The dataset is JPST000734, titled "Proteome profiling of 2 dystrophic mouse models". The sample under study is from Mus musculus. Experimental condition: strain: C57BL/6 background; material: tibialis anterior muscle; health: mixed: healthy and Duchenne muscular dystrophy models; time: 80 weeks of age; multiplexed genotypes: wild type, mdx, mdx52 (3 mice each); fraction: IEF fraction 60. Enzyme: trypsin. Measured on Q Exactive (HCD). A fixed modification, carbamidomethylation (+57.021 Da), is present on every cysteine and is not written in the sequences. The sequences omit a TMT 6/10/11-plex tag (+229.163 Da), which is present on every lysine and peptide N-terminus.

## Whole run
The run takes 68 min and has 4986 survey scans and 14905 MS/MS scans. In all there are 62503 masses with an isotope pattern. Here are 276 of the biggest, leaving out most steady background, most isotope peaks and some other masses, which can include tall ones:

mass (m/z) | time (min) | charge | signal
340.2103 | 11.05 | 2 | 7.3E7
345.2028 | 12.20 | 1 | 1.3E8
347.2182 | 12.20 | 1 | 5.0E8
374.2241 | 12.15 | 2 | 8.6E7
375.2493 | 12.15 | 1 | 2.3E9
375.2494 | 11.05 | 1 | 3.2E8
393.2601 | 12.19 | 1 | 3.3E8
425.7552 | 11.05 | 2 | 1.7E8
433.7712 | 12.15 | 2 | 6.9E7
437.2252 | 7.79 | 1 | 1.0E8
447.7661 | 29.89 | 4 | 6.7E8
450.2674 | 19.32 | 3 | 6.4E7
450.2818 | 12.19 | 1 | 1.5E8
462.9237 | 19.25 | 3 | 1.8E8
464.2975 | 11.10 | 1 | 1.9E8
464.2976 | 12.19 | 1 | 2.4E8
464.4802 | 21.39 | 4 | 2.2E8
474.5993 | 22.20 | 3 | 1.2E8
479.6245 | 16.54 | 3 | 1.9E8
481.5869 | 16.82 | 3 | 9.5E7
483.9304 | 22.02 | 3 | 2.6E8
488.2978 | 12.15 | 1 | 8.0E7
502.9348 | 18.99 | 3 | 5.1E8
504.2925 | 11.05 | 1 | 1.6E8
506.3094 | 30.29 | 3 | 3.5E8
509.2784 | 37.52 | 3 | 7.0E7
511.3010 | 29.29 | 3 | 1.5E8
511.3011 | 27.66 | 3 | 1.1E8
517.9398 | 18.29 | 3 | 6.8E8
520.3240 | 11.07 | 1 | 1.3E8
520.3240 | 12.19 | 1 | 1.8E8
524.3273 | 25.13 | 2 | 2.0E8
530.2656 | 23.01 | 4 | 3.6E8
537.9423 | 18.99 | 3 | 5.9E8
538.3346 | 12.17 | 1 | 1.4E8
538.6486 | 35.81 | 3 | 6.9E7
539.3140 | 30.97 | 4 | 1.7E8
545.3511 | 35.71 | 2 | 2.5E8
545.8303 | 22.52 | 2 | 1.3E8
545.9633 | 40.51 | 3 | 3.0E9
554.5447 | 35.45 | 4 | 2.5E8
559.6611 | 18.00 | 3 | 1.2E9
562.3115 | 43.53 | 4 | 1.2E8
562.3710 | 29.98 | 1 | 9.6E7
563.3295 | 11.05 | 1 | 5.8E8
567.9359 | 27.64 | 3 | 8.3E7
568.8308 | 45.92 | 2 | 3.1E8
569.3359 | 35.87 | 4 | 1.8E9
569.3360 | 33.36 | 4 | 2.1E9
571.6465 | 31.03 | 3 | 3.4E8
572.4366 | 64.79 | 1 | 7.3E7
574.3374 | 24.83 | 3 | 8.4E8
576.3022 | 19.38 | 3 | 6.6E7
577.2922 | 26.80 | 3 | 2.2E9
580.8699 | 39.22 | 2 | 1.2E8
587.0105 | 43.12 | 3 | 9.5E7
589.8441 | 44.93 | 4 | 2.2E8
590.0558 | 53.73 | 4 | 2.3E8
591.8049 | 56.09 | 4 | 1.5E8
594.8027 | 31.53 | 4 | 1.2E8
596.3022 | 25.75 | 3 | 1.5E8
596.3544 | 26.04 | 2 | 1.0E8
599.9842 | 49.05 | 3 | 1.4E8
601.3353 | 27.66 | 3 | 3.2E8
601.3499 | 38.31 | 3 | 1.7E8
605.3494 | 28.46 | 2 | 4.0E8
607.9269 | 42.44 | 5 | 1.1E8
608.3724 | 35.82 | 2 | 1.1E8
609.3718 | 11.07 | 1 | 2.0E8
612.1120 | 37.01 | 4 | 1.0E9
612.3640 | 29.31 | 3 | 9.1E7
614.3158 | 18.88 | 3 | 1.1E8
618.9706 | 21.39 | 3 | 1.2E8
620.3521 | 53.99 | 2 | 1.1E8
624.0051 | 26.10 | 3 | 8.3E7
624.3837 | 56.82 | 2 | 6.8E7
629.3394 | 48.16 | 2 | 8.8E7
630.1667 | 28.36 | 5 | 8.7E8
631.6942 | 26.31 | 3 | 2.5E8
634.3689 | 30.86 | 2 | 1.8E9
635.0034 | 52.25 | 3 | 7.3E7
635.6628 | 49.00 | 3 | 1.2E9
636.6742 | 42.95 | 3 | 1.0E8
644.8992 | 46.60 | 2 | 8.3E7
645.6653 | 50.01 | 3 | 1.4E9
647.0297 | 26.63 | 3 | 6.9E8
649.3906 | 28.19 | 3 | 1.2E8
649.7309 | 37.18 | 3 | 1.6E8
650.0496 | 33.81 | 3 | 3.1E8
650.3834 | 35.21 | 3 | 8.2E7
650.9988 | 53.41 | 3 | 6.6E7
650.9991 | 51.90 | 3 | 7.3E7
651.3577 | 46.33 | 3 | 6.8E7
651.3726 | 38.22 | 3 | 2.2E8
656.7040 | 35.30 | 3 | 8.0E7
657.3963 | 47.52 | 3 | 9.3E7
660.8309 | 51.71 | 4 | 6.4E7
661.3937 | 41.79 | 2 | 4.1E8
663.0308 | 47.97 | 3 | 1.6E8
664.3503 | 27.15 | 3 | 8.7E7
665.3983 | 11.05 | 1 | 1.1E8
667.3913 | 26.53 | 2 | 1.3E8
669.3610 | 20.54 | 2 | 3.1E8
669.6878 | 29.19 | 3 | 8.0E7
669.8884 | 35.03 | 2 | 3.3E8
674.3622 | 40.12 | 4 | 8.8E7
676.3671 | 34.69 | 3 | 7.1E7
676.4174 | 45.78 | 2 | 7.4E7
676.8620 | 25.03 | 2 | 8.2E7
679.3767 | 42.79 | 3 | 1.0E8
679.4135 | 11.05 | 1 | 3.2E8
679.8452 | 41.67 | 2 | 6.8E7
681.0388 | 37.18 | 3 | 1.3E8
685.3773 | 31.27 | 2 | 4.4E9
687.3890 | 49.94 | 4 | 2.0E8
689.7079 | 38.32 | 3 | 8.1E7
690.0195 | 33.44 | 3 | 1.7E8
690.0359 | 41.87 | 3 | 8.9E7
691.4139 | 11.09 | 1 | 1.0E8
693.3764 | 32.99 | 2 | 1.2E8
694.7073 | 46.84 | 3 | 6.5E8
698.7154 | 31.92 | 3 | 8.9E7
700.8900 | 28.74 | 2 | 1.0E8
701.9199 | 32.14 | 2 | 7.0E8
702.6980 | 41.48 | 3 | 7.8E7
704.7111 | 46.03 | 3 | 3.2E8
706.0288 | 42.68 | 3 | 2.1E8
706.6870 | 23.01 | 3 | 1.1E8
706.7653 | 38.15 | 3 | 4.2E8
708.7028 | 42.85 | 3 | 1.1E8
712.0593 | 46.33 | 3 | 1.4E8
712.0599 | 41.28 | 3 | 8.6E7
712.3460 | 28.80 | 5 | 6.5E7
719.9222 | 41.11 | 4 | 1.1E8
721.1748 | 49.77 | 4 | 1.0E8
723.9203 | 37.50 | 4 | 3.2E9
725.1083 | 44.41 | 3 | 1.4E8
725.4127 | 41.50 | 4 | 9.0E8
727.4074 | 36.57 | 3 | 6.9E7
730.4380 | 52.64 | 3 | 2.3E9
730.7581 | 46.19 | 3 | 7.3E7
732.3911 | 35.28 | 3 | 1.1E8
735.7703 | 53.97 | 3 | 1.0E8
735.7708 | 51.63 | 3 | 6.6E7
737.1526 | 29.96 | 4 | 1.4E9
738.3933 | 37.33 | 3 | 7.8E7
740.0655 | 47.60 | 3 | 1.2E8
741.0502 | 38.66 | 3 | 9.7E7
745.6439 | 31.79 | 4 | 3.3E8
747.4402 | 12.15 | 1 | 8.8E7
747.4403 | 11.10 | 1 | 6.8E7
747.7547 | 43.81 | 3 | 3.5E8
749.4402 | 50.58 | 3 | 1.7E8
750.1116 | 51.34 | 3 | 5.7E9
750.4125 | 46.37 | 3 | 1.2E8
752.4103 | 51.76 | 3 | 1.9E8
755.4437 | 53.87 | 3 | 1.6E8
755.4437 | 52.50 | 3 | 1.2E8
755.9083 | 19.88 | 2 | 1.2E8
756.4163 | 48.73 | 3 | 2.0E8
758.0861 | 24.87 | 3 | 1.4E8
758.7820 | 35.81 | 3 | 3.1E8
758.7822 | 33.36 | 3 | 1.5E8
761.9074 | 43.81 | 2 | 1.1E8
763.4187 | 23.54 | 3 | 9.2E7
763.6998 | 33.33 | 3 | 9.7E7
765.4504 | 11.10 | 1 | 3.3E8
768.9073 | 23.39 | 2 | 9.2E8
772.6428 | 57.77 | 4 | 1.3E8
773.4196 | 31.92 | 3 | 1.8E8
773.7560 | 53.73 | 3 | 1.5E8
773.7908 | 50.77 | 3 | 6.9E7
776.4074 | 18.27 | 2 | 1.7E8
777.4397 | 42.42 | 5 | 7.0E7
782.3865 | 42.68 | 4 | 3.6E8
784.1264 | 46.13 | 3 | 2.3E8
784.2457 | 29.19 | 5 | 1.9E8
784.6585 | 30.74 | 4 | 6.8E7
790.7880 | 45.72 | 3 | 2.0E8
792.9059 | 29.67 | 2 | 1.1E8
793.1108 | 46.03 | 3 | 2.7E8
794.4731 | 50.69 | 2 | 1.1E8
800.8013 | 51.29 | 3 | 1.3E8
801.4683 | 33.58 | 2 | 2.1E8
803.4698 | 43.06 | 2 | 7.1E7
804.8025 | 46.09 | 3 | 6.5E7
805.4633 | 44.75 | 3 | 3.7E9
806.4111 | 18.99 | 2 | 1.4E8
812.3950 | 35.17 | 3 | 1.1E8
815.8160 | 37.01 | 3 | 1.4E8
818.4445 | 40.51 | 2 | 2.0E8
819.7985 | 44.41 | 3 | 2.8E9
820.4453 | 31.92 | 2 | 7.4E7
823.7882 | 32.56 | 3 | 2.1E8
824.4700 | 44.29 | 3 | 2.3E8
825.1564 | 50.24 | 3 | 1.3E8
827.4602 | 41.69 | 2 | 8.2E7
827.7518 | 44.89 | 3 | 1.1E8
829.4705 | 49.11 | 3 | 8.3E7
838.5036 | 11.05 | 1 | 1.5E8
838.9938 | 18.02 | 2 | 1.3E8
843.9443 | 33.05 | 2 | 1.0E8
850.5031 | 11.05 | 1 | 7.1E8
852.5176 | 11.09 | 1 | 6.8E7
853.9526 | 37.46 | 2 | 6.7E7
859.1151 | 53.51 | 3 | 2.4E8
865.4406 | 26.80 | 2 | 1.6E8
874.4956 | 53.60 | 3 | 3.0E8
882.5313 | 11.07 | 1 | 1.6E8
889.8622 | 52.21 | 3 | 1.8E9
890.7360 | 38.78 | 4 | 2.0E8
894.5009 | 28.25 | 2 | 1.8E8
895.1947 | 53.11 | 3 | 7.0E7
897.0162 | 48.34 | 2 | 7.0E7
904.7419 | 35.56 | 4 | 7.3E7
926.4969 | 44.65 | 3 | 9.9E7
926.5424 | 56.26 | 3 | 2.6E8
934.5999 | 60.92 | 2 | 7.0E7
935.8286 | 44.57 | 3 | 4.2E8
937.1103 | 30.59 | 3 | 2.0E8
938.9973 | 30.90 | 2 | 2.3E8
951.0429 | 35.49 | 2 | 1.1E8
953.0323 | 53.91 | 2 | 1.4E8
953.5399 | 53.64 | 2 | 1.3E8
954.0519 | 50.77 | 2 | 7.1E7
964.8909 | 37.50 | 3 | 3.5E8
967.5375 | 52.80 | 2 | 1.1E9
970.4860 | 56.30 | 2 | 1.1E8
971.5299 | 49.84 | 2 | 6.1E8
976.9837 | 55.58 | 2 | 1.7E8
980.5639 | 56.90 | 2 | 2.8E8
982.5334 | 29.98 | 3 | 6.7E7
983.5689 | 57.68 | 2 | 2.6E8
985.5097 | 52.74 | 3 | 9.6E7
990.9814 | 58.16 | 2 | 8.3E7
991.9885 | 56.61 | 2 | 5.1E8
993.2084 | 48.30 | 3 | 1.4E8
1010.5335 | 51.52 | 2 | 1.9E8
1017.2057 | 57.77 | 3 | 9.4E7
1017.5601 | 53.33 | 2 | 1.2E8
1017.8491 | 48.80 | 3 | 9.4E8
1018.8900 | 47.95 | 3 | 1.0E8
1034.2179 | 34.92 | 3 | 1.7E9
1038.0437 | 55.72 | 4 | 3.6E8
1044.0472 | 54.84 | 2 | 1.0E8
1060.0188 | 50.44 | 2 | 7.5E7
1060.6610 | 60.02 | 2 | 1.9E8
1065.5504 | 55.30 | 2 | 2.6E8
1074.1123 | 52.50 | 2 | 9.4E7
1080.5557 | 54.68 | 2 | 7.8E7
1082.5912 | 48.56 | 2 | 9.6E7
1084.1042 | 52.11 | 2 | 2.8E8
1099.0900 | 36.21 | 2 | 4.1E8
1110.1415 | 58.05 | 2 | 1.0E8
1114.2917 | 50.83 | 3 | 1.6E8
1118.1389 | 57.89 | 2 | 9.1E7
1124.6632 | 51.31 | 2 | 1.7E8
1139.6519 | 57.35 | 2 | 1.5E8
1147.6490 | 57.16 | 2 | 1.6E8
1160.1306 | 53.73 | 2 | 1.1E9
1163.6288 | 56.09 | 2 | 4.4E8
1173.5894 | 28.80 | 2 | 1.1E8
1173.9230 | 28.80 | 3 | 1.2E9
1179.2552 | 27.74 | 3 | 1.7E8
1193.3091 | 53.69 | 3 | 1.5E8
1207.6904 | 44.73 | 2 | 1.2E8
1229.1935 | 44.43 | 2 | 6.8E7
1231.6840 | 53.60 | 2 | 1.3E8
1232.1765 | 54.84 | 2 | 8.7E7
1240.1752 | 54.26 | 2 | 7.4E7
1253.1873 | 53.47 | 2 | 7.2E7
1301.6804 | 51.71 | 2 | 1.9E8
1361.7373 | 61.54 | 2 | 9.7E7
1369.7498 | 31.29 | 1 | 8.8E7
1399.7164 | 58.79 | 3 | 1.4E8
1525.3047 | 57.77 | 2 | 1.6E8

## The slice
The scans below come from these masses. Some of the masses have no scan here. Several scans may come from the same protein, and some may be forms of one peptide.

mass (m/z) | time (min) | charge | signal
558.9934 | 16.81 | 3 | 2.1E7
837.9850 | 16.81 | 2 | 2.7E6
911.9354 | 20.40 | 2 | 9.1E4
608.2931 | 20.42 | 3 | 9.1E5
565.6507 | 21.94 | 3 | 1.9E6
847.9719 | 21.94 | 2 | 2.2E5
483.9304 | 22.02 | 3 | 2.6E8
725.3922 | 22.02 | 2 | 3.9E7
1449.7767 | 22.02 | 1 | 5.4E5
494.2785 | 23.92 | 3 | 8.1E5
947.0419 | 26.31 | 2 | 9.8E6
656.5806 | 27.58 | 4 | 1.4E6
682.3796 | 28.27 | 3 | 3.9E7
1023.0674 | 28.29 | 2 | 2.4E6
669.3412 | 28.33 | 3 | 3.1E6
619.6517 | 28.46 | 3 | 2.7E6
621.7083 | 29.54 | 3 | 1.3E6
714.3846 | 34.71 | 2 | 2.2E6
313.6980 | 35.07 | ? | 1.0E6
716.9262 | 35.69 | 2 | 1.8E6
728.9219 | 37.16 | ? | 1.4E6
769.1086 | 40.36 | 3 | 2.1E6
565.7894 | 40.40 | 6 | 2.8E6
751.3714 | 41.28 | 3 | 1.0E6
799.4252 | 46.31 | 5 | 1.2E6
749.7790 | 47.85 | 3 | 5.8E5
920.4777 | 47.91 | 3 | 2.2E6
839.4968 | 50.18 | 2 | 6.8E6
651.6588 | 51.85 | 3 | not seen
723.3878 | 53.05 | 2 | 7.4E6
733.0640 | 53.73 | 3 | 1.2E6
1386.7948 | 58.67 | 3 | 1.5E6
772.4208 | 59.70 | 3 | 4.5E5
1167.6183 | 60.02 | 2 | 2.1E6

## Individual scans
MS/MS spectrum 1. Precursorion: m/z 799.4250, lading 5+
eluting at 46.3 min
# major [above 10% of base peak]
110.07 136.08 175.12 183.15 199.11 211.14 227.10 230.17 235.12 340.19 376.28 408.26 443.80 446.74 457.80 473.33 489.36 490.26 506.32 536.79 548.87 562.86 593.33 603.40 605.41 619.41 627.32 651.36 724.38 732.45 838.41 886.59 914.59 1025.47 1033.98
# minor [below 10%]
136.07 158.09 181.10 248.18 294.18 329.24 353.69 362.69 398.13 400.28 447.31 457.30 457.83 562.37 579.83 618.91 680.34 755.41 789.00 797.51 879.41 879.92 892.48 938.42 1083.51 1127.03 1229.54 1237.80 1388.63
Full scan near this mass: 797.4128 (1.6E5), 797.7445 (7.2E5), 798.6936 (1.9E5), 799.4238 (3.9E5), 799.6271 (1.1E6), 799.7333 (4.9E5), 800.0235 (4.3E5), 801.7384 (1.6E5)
Top hit: GKNGVPLLPELYSVPPDRVDEEYQNPHTVDR via the M+1 peak (very strong)
Fragment ions:
175.12	y1
490.26	y4
627.32	y5
724.38	y6
362.69	y6^2
838.41	y7
879.41	y14^2
1033.98	y17^2
1083.51	y18^2
1127.03	y19^2
408.26	b4^2
914.59	b5
457.80	b5^2
506.32	b6^2
562.86	b7^2
1237.80	b8
619.41	b8^2
732.45	b10^2
789.00	b11^2
158.09	y1-17
353.69	y6-18^2
1025.47	y17-17^2
797.51	b4-18
886.59	a5
183.15	PL-28 internal
199.11	PE-28 internal
211.14	PL internal
227.10	PE internal
235.12	PH internal
294.18	VPP internal
340.19	LPE internal
680.34	PPDRVD internal
110.07	imm(H)
136.08	imm(Y)
230.17	whole tag
879.92	y14^2 M+1

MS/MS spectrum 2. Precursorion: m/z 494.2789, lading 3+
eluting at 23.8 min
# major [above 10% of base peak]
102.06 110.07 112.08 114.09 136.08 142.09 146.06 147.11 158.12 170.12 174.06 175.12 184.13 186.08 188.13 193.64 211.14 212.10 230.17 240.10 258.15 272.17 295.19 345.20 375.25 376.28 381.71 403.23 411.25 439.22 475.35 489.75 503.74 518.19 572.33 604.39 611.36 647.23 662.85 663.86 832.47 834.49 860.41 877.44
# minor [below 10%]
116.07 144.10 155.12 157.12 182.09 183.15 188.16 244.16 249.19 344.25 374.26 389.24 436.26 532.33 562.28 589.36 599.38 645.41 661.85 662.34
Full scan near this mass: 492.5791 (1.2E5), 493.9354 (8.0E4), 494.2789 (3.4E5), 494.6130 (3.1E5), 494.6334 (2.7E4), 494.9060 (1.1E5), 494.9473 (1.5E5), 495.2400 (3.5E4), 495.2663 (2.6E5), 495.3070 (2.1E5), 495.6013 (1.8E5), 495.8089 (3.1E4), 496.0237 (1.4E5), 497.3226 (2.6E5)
Top hit: RW[Dioxidation]GTDEVK (strong)
Fragment ions:
376.28	y1
475.35	y2
604.39	y3
193.64	b1^2
381.71	b4^2
877.44	b5
439.22	b5^2
503.74	b6^2
860.41	b5-17
102.06	imm(E)
230.17	whole tag

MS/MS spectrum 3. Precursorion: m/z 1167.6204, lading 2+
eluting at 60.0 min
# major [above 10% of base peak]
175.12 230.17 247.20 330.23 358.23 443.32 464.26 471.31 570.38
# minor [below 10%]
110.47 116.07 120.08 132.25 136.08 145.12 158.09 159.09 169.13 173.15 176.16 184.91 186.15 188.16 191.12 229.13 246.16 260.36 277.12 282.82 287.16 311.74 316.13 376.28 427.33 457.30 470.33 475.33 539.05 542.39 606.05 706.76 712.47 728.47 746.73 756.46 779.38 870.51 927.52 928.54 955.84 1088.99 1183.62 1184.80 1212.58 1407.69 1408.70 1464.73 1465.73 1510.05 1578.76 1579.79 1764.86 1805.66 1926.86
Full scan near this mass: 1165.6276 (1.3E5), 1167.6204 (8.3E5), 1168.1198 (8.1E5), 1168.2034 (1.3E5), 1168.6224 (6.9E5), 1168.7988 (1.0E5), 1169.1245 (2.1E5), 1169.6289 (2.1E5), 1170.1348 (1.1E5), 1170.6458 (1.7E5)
Top hit: QIVWNGPVGVFEWEAFAR (very strong)
Fragment ions:
175.12	y1
246.16	y2
464.26	y4
779.38	y6
1407.69	y12
1464.73	y13
1578.76	y14
1764.86	y15
358.23	b1
471.31	b2
570.38	b3
756.46	b4
870.51	b5
927.52	b6
158.09	y1-17
229.13	y2-17
330.23	a1
443.32	a2
542.39	a3
728.47	a4
277.12	FE internal
316.13	EW internal
120.08	imm(F)
159.09	imm(W)
230.17	whole tag
1408.70	y12 M+1
1465.73	y13 M+1

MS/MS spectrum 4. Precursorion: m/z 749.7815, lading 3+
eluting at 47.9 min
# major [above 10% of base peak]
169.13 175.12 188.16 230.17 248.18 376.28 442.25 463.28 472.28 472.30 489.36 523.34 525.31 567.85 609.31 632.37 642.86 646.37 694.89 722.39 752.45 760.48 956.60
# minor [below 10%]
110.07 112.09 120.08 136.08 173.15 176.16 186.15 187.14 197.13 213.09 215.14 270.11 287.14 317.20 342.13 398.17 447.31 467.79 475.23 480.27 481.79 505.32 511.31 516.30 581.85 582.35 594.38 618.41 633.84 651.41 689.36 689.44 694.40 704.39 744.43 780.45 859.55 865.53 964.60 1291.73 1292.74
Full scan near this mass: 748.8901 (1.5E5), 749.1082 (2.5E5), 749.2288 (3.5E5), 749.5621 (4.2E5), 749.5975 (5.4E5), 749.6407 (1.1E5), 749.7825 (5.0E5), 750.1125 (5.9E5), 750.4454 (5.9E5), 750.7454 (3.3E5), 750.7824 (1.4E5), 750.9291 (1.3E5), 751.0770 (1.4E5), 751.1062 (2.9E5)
Top hit: PDKYSLEPVAAELK (very strong)
Fragment ions:
376.28	y1
489.36	y2
618.41	y3
689.44	y4
760.48	y5
859.55	y6
956.60	y7
442.25	b2
481.79	b4^2
525.31	b5^2
581.85	b6^2
1291.73	b7
646.37	b7^2
694.89	b8^2
744.43	b9^2
516.30	b5-18^2
136.08	imm(Y)
230.17	whole tag
582.35	b6^2 M+1

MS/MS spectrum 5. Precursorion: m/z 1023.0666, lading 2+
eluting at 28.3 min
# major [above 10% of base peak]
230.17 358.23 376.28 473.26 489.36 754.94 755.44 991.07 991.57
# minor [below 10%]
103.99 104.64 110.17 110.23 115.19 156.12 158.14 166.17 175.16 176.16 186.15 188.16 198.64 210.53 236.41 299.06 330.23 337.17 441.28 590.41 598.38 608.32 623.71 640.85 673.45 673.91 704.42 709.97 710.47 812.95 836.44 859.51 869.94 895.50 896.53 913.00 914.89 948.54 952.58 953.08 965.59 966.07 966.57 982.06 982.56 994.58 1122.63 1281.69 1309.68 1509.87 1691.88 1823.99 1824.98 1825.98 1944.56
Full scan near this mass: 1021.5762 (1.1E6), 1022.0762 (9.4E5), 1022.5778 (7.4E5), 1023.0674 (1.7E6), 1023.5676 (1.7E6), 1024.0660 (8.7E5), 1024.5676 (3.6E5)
Top hit: QDYKEGEM[Oxidation]TLK (very strong)
Fragment ions:
376.28	y1
489.36	y2
590.41	y3
358.23	b1
473.26	b2
1122.63	b5
673.45	y4-64
859.51	y6-64
330.23	a1
608.32	a3
991.07	precursor-64^2
230.17	whole tag
991.57	precursor-64^2 M+1

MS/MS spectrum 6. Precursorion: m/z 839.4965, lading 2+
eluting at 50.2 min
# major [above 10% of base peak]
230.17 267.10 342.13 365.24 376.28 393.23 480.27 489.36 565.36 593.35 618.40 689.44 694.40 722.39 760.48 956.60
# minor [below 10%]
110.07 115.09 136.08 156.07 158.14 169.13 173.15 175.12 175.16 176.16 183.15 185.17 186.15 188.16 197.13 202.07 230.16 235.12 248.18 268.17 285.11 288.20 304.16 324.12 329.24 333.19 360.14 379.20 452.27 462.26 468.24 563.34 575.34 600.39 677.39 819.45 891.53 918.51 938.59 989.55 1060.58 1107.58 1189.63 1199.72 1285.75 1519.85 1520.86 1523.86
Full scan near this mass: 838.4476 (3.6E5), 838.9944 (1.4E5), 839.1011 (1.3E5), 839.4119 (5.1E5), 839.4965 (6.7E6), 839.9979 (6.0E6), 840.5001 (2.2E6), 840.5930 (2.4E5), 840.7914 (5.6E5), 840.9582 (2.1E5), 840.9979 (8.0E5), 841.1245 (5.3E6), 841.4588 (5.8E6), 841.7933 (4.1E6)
Relative to scan 4, this peptide measures about 569.34 Da lighter. The peaks in common include that scan's y1, y2, y3, y4, y5 and y7. Shifted by that mass: that scan's b7 to 722.39 (b4 here).
Top hit: YSLEPVAAELK (very strong)
Fragment ions:
376.28	y1
489.36	y2
618.40	y3
689.44	y4
760.48	y5
956.60	y7
1285.75	y10
393.23	b1
480.27	b2
593.35	b3
722.39	b4
819.45	b5
918.51	b6
989.55	b7
1060.58	b8
1189.63	b9
600.39	y3-18
938.59	y7-18
462.26	b2-18
575.34	b3-18
365.24	a1
452.27	a2
565.36	a3
694.40	a4
169.13	PV-28 internal
197.13	PV internal
268.17	PVA internal
468.24	PVAAE internal
136.08	imm(Y)
230.17	whole tag

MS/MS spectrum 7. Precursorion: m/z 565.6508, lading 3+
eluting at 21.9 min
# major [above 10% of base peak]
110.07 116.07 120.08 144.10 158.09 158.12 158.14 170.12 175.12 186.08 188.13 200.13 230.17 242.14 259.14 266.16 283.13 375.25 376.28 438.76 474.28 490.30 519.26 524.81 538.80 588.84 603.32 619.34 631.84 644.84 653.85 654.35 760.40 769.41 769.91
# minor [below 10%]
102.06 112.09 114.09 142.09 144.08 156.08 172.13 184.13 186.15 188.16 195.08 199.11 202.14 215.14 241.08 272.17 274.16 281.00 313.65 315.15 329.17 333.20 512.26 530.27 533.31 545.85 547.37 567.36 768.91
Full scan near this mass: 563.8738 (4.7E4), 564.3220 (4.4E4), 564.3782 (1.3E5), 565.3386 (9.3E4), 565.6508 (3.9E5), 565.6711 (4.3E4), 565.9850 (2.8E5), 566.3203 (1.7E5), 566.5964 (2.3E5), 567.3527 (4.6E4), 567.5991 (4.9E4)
Top hit: SSDKAEETLTR (very strong)
Fragment ions:
175.12	y1
490.30	y4
619.34	y5
588.84	y8^2
519.26	b3
438.76	b4^2
474.28	b5^2
538.80	b6^2
603.32	b7^2
653.85	b8^2
158.09	y1-17
259.14	y2-17
644.84	b8-18^2
102.06	imm(E)
112.09	imm(R-17)
230.17	whole tag
654.35	b8^2 M+1

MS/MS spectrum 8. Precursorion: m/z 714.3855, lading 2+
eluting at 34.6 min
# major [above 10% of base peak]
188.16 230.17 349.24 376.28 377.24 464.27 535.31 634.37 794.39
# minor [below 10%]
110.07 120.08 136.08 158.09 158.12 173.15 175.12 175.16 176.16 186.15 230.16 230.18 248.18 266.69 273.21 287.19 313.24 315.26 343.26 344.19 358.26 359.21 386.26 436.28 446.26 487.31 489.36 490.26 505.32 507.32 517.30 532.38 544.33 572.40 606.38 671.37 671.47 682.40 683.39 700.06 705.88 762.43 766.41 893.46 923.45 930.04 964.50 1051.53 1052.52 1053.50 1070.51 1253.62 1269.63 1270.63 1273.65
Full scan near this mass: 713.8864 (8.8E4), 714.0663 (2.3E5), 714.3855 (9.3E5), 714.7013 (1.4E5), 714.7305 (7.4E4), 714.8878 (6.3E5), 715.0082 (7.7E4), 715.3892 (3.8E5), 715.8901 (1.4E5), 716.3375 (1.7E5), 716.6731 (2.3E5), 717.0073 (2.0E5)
Top hit: FSAVCEEK (very strong)
Fragment ions:
376.28	y1
505.32	y2
893.46	y5
964.50	y6
1051.53	y7
377.24	b1
464.27	b2
535.31	b3
634.37	b4
923.45	b6
358.26	y1-18
487.31	y2-18
446.26	b2-18
517.30	b3-18
349.24	a1
436.28	a2
507.32	a3
606.38	a4
705.88	precursor-17^2
120.08	imm(F)
230.17	whole tag

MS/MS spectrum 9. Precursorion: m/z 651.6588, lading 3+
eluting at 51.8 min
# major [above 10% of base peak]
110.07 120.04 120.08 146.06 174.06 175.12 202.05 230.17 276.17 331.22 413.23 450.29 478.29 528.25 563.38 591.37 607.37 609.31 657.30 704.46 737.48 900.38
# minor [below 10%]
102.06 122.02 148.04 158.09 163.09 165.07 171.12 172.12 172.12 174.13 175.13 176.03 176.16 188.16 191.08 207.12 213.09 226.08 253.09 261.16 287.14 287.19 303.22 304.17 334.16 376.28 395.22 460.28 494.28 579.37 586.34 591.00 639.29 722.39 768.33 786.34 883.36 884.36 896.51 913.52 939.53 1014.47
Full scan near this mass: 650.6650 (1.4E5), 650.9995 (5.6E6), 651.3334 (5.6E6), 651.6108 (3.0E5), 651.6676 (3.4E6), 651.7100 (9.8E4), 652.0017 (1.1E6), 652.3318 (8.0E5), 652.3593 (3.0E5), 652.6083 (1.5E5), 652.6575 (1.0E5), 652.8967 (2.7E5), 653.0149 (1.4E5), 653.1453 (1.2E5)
Top hit: unassigned

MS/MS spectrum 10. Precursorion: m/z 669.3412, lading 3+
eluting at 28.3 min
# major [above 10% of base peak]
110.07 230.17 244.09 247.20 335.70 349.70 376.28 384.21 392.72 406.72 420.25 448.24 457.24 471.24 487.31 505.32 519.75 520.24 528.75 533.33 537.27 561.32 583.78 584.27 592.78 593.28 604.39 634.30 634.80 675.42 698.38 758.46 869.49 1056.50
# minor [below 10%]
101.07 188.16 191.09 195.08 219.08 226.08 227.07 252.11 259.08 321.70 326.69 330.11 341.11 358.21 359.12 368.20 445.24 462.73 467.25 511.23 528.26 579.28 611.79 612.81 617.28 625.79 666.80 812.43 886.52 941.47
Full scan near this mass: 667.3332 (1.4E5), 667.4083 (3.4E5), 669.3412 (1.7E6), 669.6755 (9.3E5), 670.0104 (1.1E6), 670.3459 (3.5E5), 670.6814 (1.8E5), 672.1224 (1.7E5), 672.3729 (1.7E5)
Top hit: W[Dioxidation]LHNEDQM[Oxidation]AVEK (strong)
Fragment ions:
376.28	y1
505.32	y2
604.39	y3
675.42	y4
448.24	b1
561.32	b2
698.38	b3
349.70	b3^2
812.43	b4
406.72	b4^2
941.47	b5
471.24	b5^2
1056.50	b6
528.75	b6^2
592.78	b7^2
487.31	y2-18
758.46	y5-64
886.52	y6-64
467.25	y6-17^2
462.73	b5-17^2
519.75	b6-18^2
520.24	b6-17^2
583.78	b7-18^2
584.27	b7-17^2
420.25	a1
533.33	a2
191.09	M[Oxidation]A-28 internal
219.08	M[Oxidation]A internal
226.08	NE-18 internal
244.09	NE internal
252.11	HN internal
341.11	NED-18 internal
359.12	NED internal
101.07	imm(Q)
110.07	imm(H)
230.17	whole tag
593.28	b7^2 M+1

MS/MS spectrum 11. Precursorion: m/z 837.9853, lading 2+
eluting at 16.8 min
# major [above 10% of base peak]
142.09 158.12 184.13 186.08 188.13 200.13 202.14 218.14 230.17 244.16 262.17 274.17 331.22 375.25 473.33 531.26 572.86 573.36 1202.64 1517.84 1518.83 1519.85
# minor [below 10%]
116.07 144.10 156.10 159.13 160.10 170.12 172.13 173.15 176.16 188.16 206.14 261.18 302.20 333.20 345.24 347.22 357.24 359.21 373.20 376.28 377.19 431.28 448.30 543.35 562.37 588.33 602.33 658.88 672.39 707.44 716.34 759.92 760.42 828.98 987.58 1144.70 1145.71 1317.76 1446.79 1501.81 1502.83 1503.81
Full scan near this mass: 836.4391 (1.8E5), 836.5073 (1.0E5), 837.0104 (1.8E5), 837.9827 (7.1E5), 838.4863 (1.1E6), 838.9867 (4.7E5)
Top hit: EGDGQKEPK (strong)
Fragment ions:
376.28	y1
473.33	y2
1144.70	y6
572.86	y6^2
658.88	y8^2
359.21	b1
531.26	b3
716.34	b5
1202.64	b7
331.22	a1
828.98	precursor-18^2
543.35	GQK internal
672.39	GQKE internal
230.17	whole tag
573.36	y6^2 M+1
1145.71	y6 M+1

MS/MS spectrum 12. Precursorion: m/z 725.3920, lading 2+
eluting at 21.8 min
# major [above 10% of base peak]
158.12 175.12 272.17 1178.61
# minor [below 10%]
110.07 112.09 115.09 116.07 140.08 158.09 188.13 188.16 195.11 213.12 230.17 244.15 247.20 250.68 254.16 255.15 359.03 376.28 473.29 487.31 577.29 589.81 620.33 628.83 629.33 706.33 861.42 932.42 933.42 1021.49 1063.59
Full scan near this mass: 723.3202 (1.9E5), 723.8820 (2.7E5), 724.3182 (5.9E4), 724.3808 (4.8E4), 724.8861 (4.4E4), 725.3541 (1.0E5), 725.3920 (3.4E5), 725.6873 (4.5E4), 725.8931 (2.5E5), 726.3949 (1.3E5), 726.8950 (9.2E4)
Top hit: W[Dioxidation]EEKDPR (strong)
Fragment ions:
175.12	y1
272.17	y2
577.29	b2
706.33	b3
1063.59	b4
1178.61	b5
589.81	b5^2
158.09	y1-17
254.16	y2-18
255.15	y2-17
629.33	b6-18^2
473.29	KD internal
487.31	EK internal
112.09	imm(R-17)
230.17	whole tag

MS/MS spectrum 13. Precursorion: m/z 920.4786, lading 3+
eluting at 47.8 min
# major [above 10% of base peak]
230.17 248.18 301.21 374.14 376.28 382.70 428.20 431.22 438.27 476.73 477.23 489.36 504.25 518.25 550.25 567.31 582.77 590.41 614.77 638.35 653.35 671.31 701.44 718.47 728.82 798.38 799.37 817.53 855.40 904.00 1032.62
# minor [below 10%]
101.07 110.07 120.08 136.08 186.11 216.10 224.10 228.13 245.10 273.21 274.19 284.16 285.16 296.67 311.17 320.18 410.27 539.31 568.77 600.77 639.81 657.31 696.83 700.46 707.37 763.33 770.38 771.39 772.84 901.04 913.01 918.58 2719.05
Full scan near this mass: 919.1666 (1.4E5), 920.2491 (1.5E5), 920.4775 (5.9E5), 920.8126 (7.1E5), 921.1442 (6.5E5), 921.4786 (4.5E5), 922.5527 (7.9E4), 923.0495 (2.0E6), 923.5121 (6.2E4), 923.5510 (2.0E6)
Top hit: AHEACGPM[Oxidation]EIDSALNTVQTLK (very strong)
Fragment ions:
376.28	y1
489.36	y2
590.41	y3
718.47	y4
817.53	y5
918.58	y6
1032.62	y7
301.21	b1
438.27	b2
567.31	b3
284.16	b3^2
638.35	b4
798.38	b5
855.40	b6
428.20	b6^2
476.73	b7^2
550.25	b8^2
614.77	b9^2
671.31	b10^2
728.82	b11^2
700.46	y4-18
701.44	y4-17
763.33	b12-18^2
273.21	a1
410.27	a2
539.31	a3
770.38	a5
216.10	NT internal
228.13	LN internal
245.10	PM[Oxidation] internal
374.14	PM[Oxidation]E internal
101.07	imm(Q)
110.07	imm(H)
230.17	whole tag
477.23	b7^2 M+1

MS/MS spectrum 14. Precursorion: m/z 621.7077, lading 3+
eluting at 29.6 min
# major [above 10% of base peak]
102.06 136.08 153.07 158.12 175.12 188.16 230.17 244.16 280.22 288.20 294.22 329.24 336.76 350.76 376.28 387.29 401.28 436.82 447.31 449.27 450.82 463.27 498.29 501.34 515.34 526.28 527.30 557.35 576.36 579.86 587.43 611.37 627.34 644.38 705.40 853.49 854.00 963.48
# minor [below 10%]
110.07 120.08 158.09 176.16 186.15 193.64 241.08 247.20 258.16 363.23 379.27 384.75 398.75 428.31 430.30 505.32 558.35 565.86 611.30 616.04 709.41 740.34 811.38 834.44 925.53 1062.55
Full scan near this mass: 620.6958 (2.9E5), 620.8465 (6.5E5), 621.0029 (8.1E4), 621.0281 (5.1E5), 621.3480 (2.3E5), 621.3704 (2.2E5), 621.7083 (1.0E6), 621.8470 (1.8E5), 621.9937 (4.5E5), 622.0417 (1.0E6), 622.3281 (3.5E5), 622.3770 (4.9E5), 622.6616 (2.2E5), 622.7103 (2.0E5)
Top hit: KLTVEEEEAK (very strong)
Fragment ions:
376.28	y1
447.31	y2
576.36	y3
705.40	y4
834.44	y5
963.48	y6
1062.55	y7
587.43	b1
294.22	b1^2
350.76	b2^2
401.28	b3^2
450.82	b4^2
515.34	b5^2
579.86	b6^2
644.38	b7^2
558.35	y3-18
616.04	precursor-17^3
102.06	imm(E)
230.17	whole tag

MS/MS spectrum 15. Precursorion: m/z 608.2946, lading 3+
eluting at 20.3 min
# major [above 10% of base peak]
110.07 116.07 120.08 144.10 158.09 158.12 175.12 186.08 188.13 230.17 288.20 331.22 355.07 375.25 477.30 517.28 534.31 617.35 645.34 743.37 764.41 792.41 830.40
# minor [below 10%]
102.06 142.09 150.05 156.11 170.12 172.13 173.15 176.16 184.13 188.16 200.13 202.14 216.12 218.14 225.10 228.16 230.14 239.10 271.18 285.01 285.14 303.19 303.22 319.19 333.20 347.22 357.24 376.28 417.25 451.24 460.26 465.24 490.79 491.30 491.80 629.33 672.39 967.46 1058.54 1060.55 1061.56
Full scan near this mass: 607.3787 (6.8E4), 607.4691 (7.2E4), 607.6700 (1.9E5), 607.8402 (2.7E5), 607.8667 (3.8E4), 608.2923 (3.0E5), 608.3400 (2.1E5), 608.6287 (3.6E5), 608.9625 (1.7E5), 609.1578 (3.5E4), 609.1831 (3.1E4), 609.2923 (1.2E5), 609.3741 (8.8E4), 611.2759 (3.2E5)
Top hit: TEGQFHSNM[Oxidation]EELR (very strong)
Fragment ions:
175.12	y1
288.20	y2
417.25	y3
331.22	b1
460.26	b2
517.28	b3
645.34	b4
792.41	b5
465.24	b6^2
158.09	y1-17
271.18	y2-17
629.33	y5-64
743.37	y6-64
830.40	y7-64
967.46	y8-64
303.22	a1
617.35	a4
764.41	a5
102.06	imm(E)
110.07	imm(H)
120.08	imm(F)
230.17	whole tag

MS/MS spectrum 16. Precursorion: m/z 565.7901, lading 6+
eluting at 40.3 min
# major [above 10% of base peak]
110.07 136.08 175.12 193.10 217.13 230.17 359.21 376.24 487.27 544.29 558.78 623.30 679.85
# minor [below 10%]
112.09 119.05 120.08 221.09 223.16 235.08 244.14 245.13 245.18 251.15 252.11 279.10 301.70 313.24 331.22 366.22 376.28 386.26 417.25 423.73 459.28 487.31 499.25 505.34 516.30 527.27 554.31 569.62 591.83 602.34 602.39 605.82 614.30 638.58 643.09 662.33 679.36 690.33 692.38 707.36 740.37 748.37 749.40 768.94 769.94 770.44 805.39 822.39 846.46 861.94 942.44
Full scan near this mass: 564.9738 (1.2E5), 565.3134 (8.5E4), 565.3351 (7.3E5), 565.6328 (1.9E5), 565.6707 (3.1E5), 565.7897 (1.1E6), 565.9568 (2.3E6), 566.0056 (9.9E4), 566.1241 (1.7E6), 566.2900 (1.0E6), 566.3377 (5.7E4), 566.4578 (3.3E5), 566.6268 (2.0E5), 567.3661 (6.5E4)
Top hit: EQGYDPFKEDLNHLEGYRGEHLER (very strong)
Fragment ions:
175.12	y1
417.25	y3
554.31	y4
740.37	y6
558.78	y9^2
623.30	y10^2
679.85	y11^2
748.37	y12^2
499.25	y12^3
805.39	y13^2
861.94	y14^2
359.21	b1
487.27	b2
544.29	b3
707.36	b4
822.39	b5
614.30	y10-18^2
527.27	b3-17
690.33	b4-17
331.22	a1
459.28	a2
516.30	a3
679.36	a4
193.10	GY-28 internal
217.13	PF-28 internal
221.09	GY internal
223.16	HL-28 internal
245.13	PF internal
251.15	HL internal
252.11	NH internal
279.10	YD internal
487.31	KE internal
505.34	FK internal
602.34	KED internal
602.39	PFK internal
749.40	FKED internal
846.46	PFKED internal
110.07	imm(H)
112.09	imm(R-17)
120.08	imm(F)
136.08	imm(Y)
230.17	whole tag

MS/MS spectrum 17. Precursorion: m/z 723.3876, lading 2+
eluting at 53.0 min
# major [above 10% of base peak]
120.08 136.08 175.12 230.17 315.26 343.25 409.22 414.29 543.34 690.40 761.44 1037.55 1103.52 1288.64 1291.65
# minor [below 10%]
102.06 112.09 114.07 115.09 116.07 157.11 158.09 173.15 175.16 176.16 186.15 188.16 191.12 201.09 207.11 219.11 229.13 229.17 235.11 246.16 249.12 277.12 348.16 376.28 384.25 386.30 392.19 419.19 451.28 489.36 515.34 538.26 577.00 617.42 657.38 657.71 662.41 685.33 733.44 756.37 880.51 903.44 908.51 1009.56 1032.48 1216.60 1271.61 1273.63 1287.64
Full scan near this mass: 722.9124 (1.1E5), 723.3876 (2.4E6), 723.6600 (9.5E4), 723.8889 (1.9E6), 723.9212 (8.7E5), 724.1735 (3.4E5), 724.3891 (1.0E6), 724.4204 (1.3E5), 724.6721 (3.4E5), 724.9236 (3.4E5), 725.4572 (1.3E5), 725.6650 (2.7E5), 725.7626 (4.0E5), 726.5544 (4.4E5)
Top hit: IAEFAFEYAR (very strong)
Fragment ions:
175.12	y1
246.16	y2
409.22	y3
538.26	y4
685.33	y5
756.37	y6
903.44	y7
1032.48	y8
1103.52	y9
343.25	b1
414.29	b2
543.34	b3
690.40	b4
761.44	b5
908.51	b6
1037.55	b7
157.11	y1-18
158.09	y1-17
229.13	y2-17
392.19	y3-17
315.26	a1
386.30	a2
515.34	a3
662.41	a4
733.44	a5
880.51	a6
1009.56	a7
191.12	FA-28 internal
201.09	AE internal
207.11	YA-28 internal
219.11	FA internal
235.11	YA internal
249.12	EF-28 internal
277.12	EF internal
348.16	AEF internal
419.19	AEFA internal
102.06	imm(E)
112.09	imm(R-17)
120.08	imm(F)
136.08	imm(Y)
230.17	whole tag

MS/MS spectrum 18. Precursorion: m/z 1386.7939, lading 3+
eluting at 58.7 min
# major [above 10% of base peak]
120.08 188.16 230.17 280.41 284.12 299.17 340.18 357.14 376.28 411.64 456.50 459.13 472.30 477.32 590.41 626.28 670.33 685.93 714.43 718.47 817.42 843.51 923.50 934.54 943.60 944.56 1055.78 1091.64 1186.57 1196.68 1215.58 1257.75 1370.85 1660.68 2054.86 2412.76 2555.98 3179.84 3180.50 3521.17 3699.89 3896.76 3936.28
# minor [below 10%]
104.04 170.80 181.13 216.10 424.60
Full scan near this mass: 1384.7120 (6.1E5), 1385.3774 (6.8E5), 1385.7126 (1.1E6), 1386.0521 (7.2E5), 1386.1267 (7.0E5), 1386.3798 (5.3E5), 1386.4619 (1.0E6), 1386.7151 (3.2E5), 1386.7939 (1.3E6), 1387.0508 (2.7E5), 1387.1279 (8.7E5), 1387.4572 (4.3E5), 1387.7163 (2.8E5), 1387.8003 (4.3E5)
Top hit: IKQDSNLIGPEGGVLSSTVVSQVQAVFPEGALTK via the M+2 peak (strong)
Fragment ions:
376.28	y1
477.32	y2
590.41	y3
718.47	y5
944.56	y7
1091.64	y8
943.60	b4
472.30	b4^2
1257.75	b7
1370.85	b8
685.93	b8^2
714.43	b9^2
216.10	SQ internal
284.12	GPE internal
299.17	VQA internal
120.08	imm(F)
230.17	whole tag

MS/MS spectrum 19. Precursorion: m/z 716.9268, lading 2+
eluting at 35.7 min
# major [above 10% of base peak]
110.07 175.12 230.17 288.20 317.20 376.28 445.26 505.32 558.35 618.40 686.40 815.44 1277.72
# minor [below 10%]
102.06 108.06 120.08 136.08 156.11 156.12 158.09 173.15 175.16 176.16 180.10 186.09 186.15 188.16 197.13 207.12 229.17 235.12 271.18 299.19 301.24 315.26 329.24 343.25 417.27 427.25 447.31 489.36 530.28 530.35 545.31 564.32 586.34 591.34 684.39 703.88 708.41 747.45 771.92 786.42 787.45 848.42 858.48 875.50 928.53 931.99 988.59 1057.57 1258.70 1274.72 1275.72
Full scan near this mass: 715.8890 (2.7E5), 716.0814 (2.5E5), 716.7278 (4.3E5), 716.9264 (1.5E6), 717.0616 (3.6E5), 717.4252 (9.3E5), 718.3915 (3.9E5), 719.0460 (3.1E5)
Top hit: SQLQELEK (very strong)
Fragment ions:
376.28	y1
505.32	y2
618.40	y3
747.45	y4
875.50	y5
988.59	y6
317.20	b1
445.26	b2
558.35	b3
686.40	b4
815.44	b5
928.53	b6
1057.57	b7
858.48	y5-17
427.25	b2-18
417.27	a2
530.35	a3
787.45	a5
708.41	precursor-17^2
102.06	imm(E)
230.17	whole tag

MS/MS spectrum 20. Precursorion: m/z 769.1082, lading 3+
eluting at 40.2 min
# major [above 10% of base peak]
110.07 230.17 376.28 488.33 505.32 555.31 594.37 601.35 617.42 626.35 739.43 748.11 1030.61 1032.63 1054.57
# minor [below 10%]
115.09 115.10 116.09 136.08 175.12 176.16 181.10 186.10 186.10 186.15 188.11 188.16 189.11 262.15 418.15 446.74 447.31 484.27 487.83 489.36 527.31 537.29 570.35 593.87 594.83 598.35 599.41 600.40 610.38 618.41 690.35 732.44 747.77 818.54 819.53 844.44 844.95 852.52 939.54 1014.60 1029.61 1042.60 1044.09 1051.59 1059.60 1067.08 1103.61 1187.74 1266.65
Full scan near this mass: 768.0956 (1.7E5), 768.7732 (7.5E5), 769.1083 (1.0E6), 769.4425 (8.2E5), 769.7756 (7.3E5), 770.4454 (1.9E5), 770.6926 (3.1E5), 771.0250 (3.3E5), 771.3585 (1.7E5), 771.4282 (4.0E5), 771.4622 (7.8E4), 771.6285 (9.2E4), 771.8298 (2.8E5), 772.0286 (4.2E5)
Top hit: GGM[Oxidation]GAALLSDPDKIEK (strong)
Fragment ions:
376.28	y1
505.32	y2
488.33	y4^2
1187.74	y6
594.37	y6^2
690.35	b6
600.40	y3-18
484.27	b4-64
555.31	b5-64
626.35	b6-64
739.43	b7-64
852.52	b8-64
939.54	b9-64
1054.57	b10-64
1266.65	b12-64
747.77	precursor-64^3
570.35	PDK internal
230.17	whole tag
748.11	precursor-64^3 M+1

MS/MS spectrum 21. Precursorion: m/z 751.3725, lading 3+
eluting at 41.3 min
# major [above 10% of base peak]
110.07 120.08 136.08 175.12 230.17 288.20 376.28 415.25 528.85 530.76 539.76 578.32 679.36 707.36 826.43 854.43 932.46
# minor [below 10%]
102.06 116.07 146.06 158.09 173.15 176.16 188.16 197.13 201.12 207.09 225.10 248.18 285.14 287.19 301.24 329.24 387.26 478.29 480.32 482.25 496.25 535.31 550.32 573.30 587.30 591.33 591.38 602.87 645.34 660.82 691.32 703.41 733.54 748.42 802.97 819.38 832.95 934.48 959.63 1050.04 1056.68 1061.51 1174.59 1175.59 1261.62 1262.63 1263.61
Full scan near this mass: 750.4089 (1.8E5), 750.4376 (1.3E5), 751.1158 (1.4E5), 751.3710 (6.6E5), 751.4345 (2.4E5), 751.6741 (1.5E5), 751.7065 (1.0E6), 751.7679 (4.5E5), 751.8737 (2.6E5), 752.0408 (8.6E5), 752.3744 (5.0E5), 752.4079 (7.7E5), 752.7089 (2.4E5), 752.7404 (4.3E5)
Top hit: GQYEFHSLEIQNCELR (very strong)
Fragment ions:
175.12	y1
288.20	y2
691.32	y5
819.38	y6
932.46	y7
1061.51	y8
1174.59	y9
1261.62	y10
287.19	b1
415.25	b2
578.32	b3
707.36	b4
854.43	b5
496.25	b6^2
539.76	b7^2
660.82	b9^2
158.09	y1-17
530.76	b7-18^2
587.30	b8-18^2
387.26	a2
550.32	a3
679.36	a4
826.43	a5
201.12	SL internal
207.09	HS-18 internal
225.10	HS internal
285.14	FH internal
102.06	imm(E)
110.07	imm(H)
120.08	imm(F)
136.08	imm(Y)
230.17	whole tag
1175.59	y9 M+1
1262.63	y10 M+1

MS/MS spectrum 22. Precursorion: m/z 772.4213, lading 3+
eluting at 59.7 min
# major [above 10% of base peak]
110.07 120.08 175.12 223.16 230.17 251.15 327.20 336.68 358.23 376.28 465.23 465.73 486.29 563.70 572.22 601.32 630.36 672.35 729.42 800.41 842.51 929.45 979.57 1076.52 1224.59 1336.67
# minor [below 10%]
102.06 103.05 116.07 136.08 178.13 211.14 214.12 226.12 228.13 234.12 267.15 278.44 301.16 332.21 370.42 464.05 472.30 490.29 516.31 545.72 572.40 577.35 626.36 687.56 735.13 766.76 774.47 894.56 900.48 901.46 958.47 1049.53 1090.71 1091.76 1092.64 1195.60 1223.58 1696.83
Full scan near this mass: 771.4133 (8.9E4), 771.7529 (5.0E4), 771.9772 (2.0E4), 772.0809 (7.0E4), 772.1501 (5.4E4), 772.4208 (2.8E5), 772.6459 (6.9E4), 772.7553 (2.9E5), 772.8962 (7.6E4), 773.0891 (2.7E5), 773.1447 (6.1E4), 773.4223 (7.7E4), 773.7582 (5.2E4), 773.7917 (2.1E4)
Top hit: QQDAQEFFLHLVNLVER (very strong)
Fragment ions:
175.12	y1
516.31	y4
630.36	y5
729.42	y6
842.51	y7
979.57	y8
490.29	y8^2
1092.64	y9
358.23	b1
486.29	b2
601.32	b3
672.35	b4
800.41	b5
929.45	b6
1076.52	b7
1223.58	b8
1336.67	b9
900.48	b13^2
901.46	a6
1195.60	a8
214.12	VN internal
223.16	LH-28 internal
228.13	NL internal
251.15	LH internal
327.20	LVN internal
102.06	imm(E)
110.07	imm(H)
120.08	imm(F)
230.17	whole tag

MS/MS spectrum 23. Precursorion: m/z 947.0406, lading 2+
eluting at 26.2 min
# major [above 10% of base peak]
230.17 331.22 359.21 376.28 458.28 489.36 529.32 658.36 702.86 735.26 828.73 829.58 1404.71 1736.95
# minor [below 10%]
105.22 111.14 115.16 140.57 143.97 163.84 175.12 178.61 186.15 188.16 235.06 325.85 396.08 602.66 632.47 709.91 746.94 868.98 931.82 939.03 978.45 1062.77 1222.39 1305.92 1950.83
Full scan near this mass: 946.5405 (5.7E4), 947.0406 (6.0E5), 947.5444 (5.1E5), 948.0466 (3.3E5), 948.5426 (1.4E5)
Top hit: EVAENCKDIK (very strong)
Fragment ions:
376.28	y1
489.36	y2
359.21	b1
458.28	b2
529.32	b3
658.36	b4
1404.71	b8
702.86	b8^2
331.22	a1
230.17	whole tag

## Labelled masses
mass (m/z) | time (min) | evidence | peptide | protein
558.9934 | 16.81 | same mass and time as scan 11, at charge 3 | EGDGQKEPK | Svil
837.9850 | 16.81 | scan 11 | EGDGQKEPK | Svil
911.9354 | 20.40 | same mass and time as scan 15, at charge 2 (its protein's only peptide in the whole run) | TEGQFHSNM[Oxidation]EELR | Syne1 (rests on one peptide)
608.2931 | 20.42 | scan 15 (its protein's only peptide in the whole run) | TEGQFHSNM[Oxidation]EELR | Syne1 (rests on one peptide)
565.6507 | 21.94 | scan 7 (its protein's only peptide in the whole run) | SSDKAEETLTR | Ddx50 (rests on one peptide)
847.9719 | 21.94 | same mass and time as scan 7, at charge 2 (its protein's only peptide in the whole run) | SSDKAEETLTR | Ddx50 (rests on one peptide)
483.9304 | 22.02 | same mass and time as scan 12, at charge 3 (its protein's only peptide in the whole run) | W[Dioxidation]EEKDPR | Ndufa8 (rests on one peptide)
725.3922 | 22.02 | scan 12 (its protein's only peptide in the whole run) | W[Dioxidation]EEKDPR | Ndufa8 (rests on one peptide)
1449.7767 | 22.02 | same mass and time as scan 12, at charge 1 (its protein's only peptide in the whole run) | W[Dioxidation]EEKDPR | Ndufa8 (rests on one peptide)
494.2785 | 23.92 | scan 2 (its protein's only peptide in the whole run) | RW[Dioxidation]GTDEVK | Anxa4 (rests on one peptide)
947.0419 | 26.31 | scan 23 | EVAENCKDIK | Idh3a
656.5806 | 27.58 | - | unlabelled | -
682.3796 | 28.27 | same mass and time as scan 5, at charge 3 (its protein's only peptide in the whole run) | QDYKEGEM[Oxidation]TLK | Psma4 (rests on one peptide)
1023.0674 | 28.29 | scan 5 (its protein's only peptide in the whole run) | QDYKEGEM[Oxidation]TLK | Psma4 (rests on one peptide)
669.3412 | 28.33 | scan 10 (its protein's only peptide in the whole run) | W[Dioxidation]LHNEDQM[Oxidation]AVEK | Taldo1 (rests on one peptide)
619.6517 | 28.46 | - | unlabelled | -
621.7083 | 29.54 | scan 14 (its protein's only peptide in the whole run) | KLTVEEEEAK | Slc8a3 (rests on one peptide)
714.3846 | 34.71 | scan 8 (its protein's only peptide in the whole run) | FSAVCEEK | Washc3 (rests on one peptide)
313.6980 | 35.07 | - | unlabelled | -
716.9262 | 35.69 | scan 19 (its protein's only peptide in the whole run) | SQLQELEK | Pde4dip (rests on one peptide)
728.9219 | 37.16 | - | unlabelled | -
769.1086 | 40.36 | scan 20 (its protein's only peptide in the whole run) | GGM[Oxidation]GAALLSDPDKIEK | Dus2 (rests on one peptide)
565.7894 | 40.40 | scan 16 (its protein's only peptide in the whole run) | EQGYDPFKEDLNHLEGYRGEHLER | Nudt15 (rests on one peptide)
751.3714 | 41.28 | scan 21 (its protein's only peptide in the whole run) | GQYEFHSLEIQNCELR | Lbp (rests on one peptide)
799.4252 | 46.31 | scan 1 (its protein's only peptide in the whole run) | GKNGVPLLPELYSVPPDRVDEEYQNPHTVDR via the M+1 peak | Phka1 (rests on one peptide)
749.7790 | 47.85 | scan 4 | PDKYSLEPVAAELK | Pgk1
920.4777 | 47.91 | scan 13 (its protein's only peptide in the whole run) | AHEACGPM[Oxidation]EIDSALNTVQTLK | Tln2 (rests on one peptide)
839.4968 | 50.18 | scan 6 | YSLEPVAAELK | Pgk1
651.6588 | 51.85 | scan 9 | unlabelled | -
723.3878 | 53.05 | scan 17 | IAEFAFEYAR | Idh3a
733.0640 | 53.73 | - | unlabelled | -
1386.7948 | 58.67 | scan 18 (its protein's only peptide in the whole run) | IKQDSNLIGPEGGVLSSTVVSQVQAVFPEGALTK via the M+2 peak | Ank2 (rests on one peptide)
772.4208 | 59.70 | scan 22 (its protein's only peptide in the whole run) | QQDAQEFFLHLVNLVER | Usp13 (rests on one peptide)
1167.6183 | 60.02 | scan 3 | QIVWNGPVGVFEWEAFAR | Pgk1

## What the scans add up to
- Scans 3, 4 and 6: 3 peptides of Phosphoglycerate kinase 1 (Pgk1, P09411). These scans cover residues 73-86 and 333-350 of its 417 residues.
- Scans 17 and 23: 2 peptides of Isocitrate dehydrogenase [NAD] subunit alpha, mitochondrial (Idh3a, Q9D6R2). These scans cover residues 179-188 and 217-226 of its 366 residues.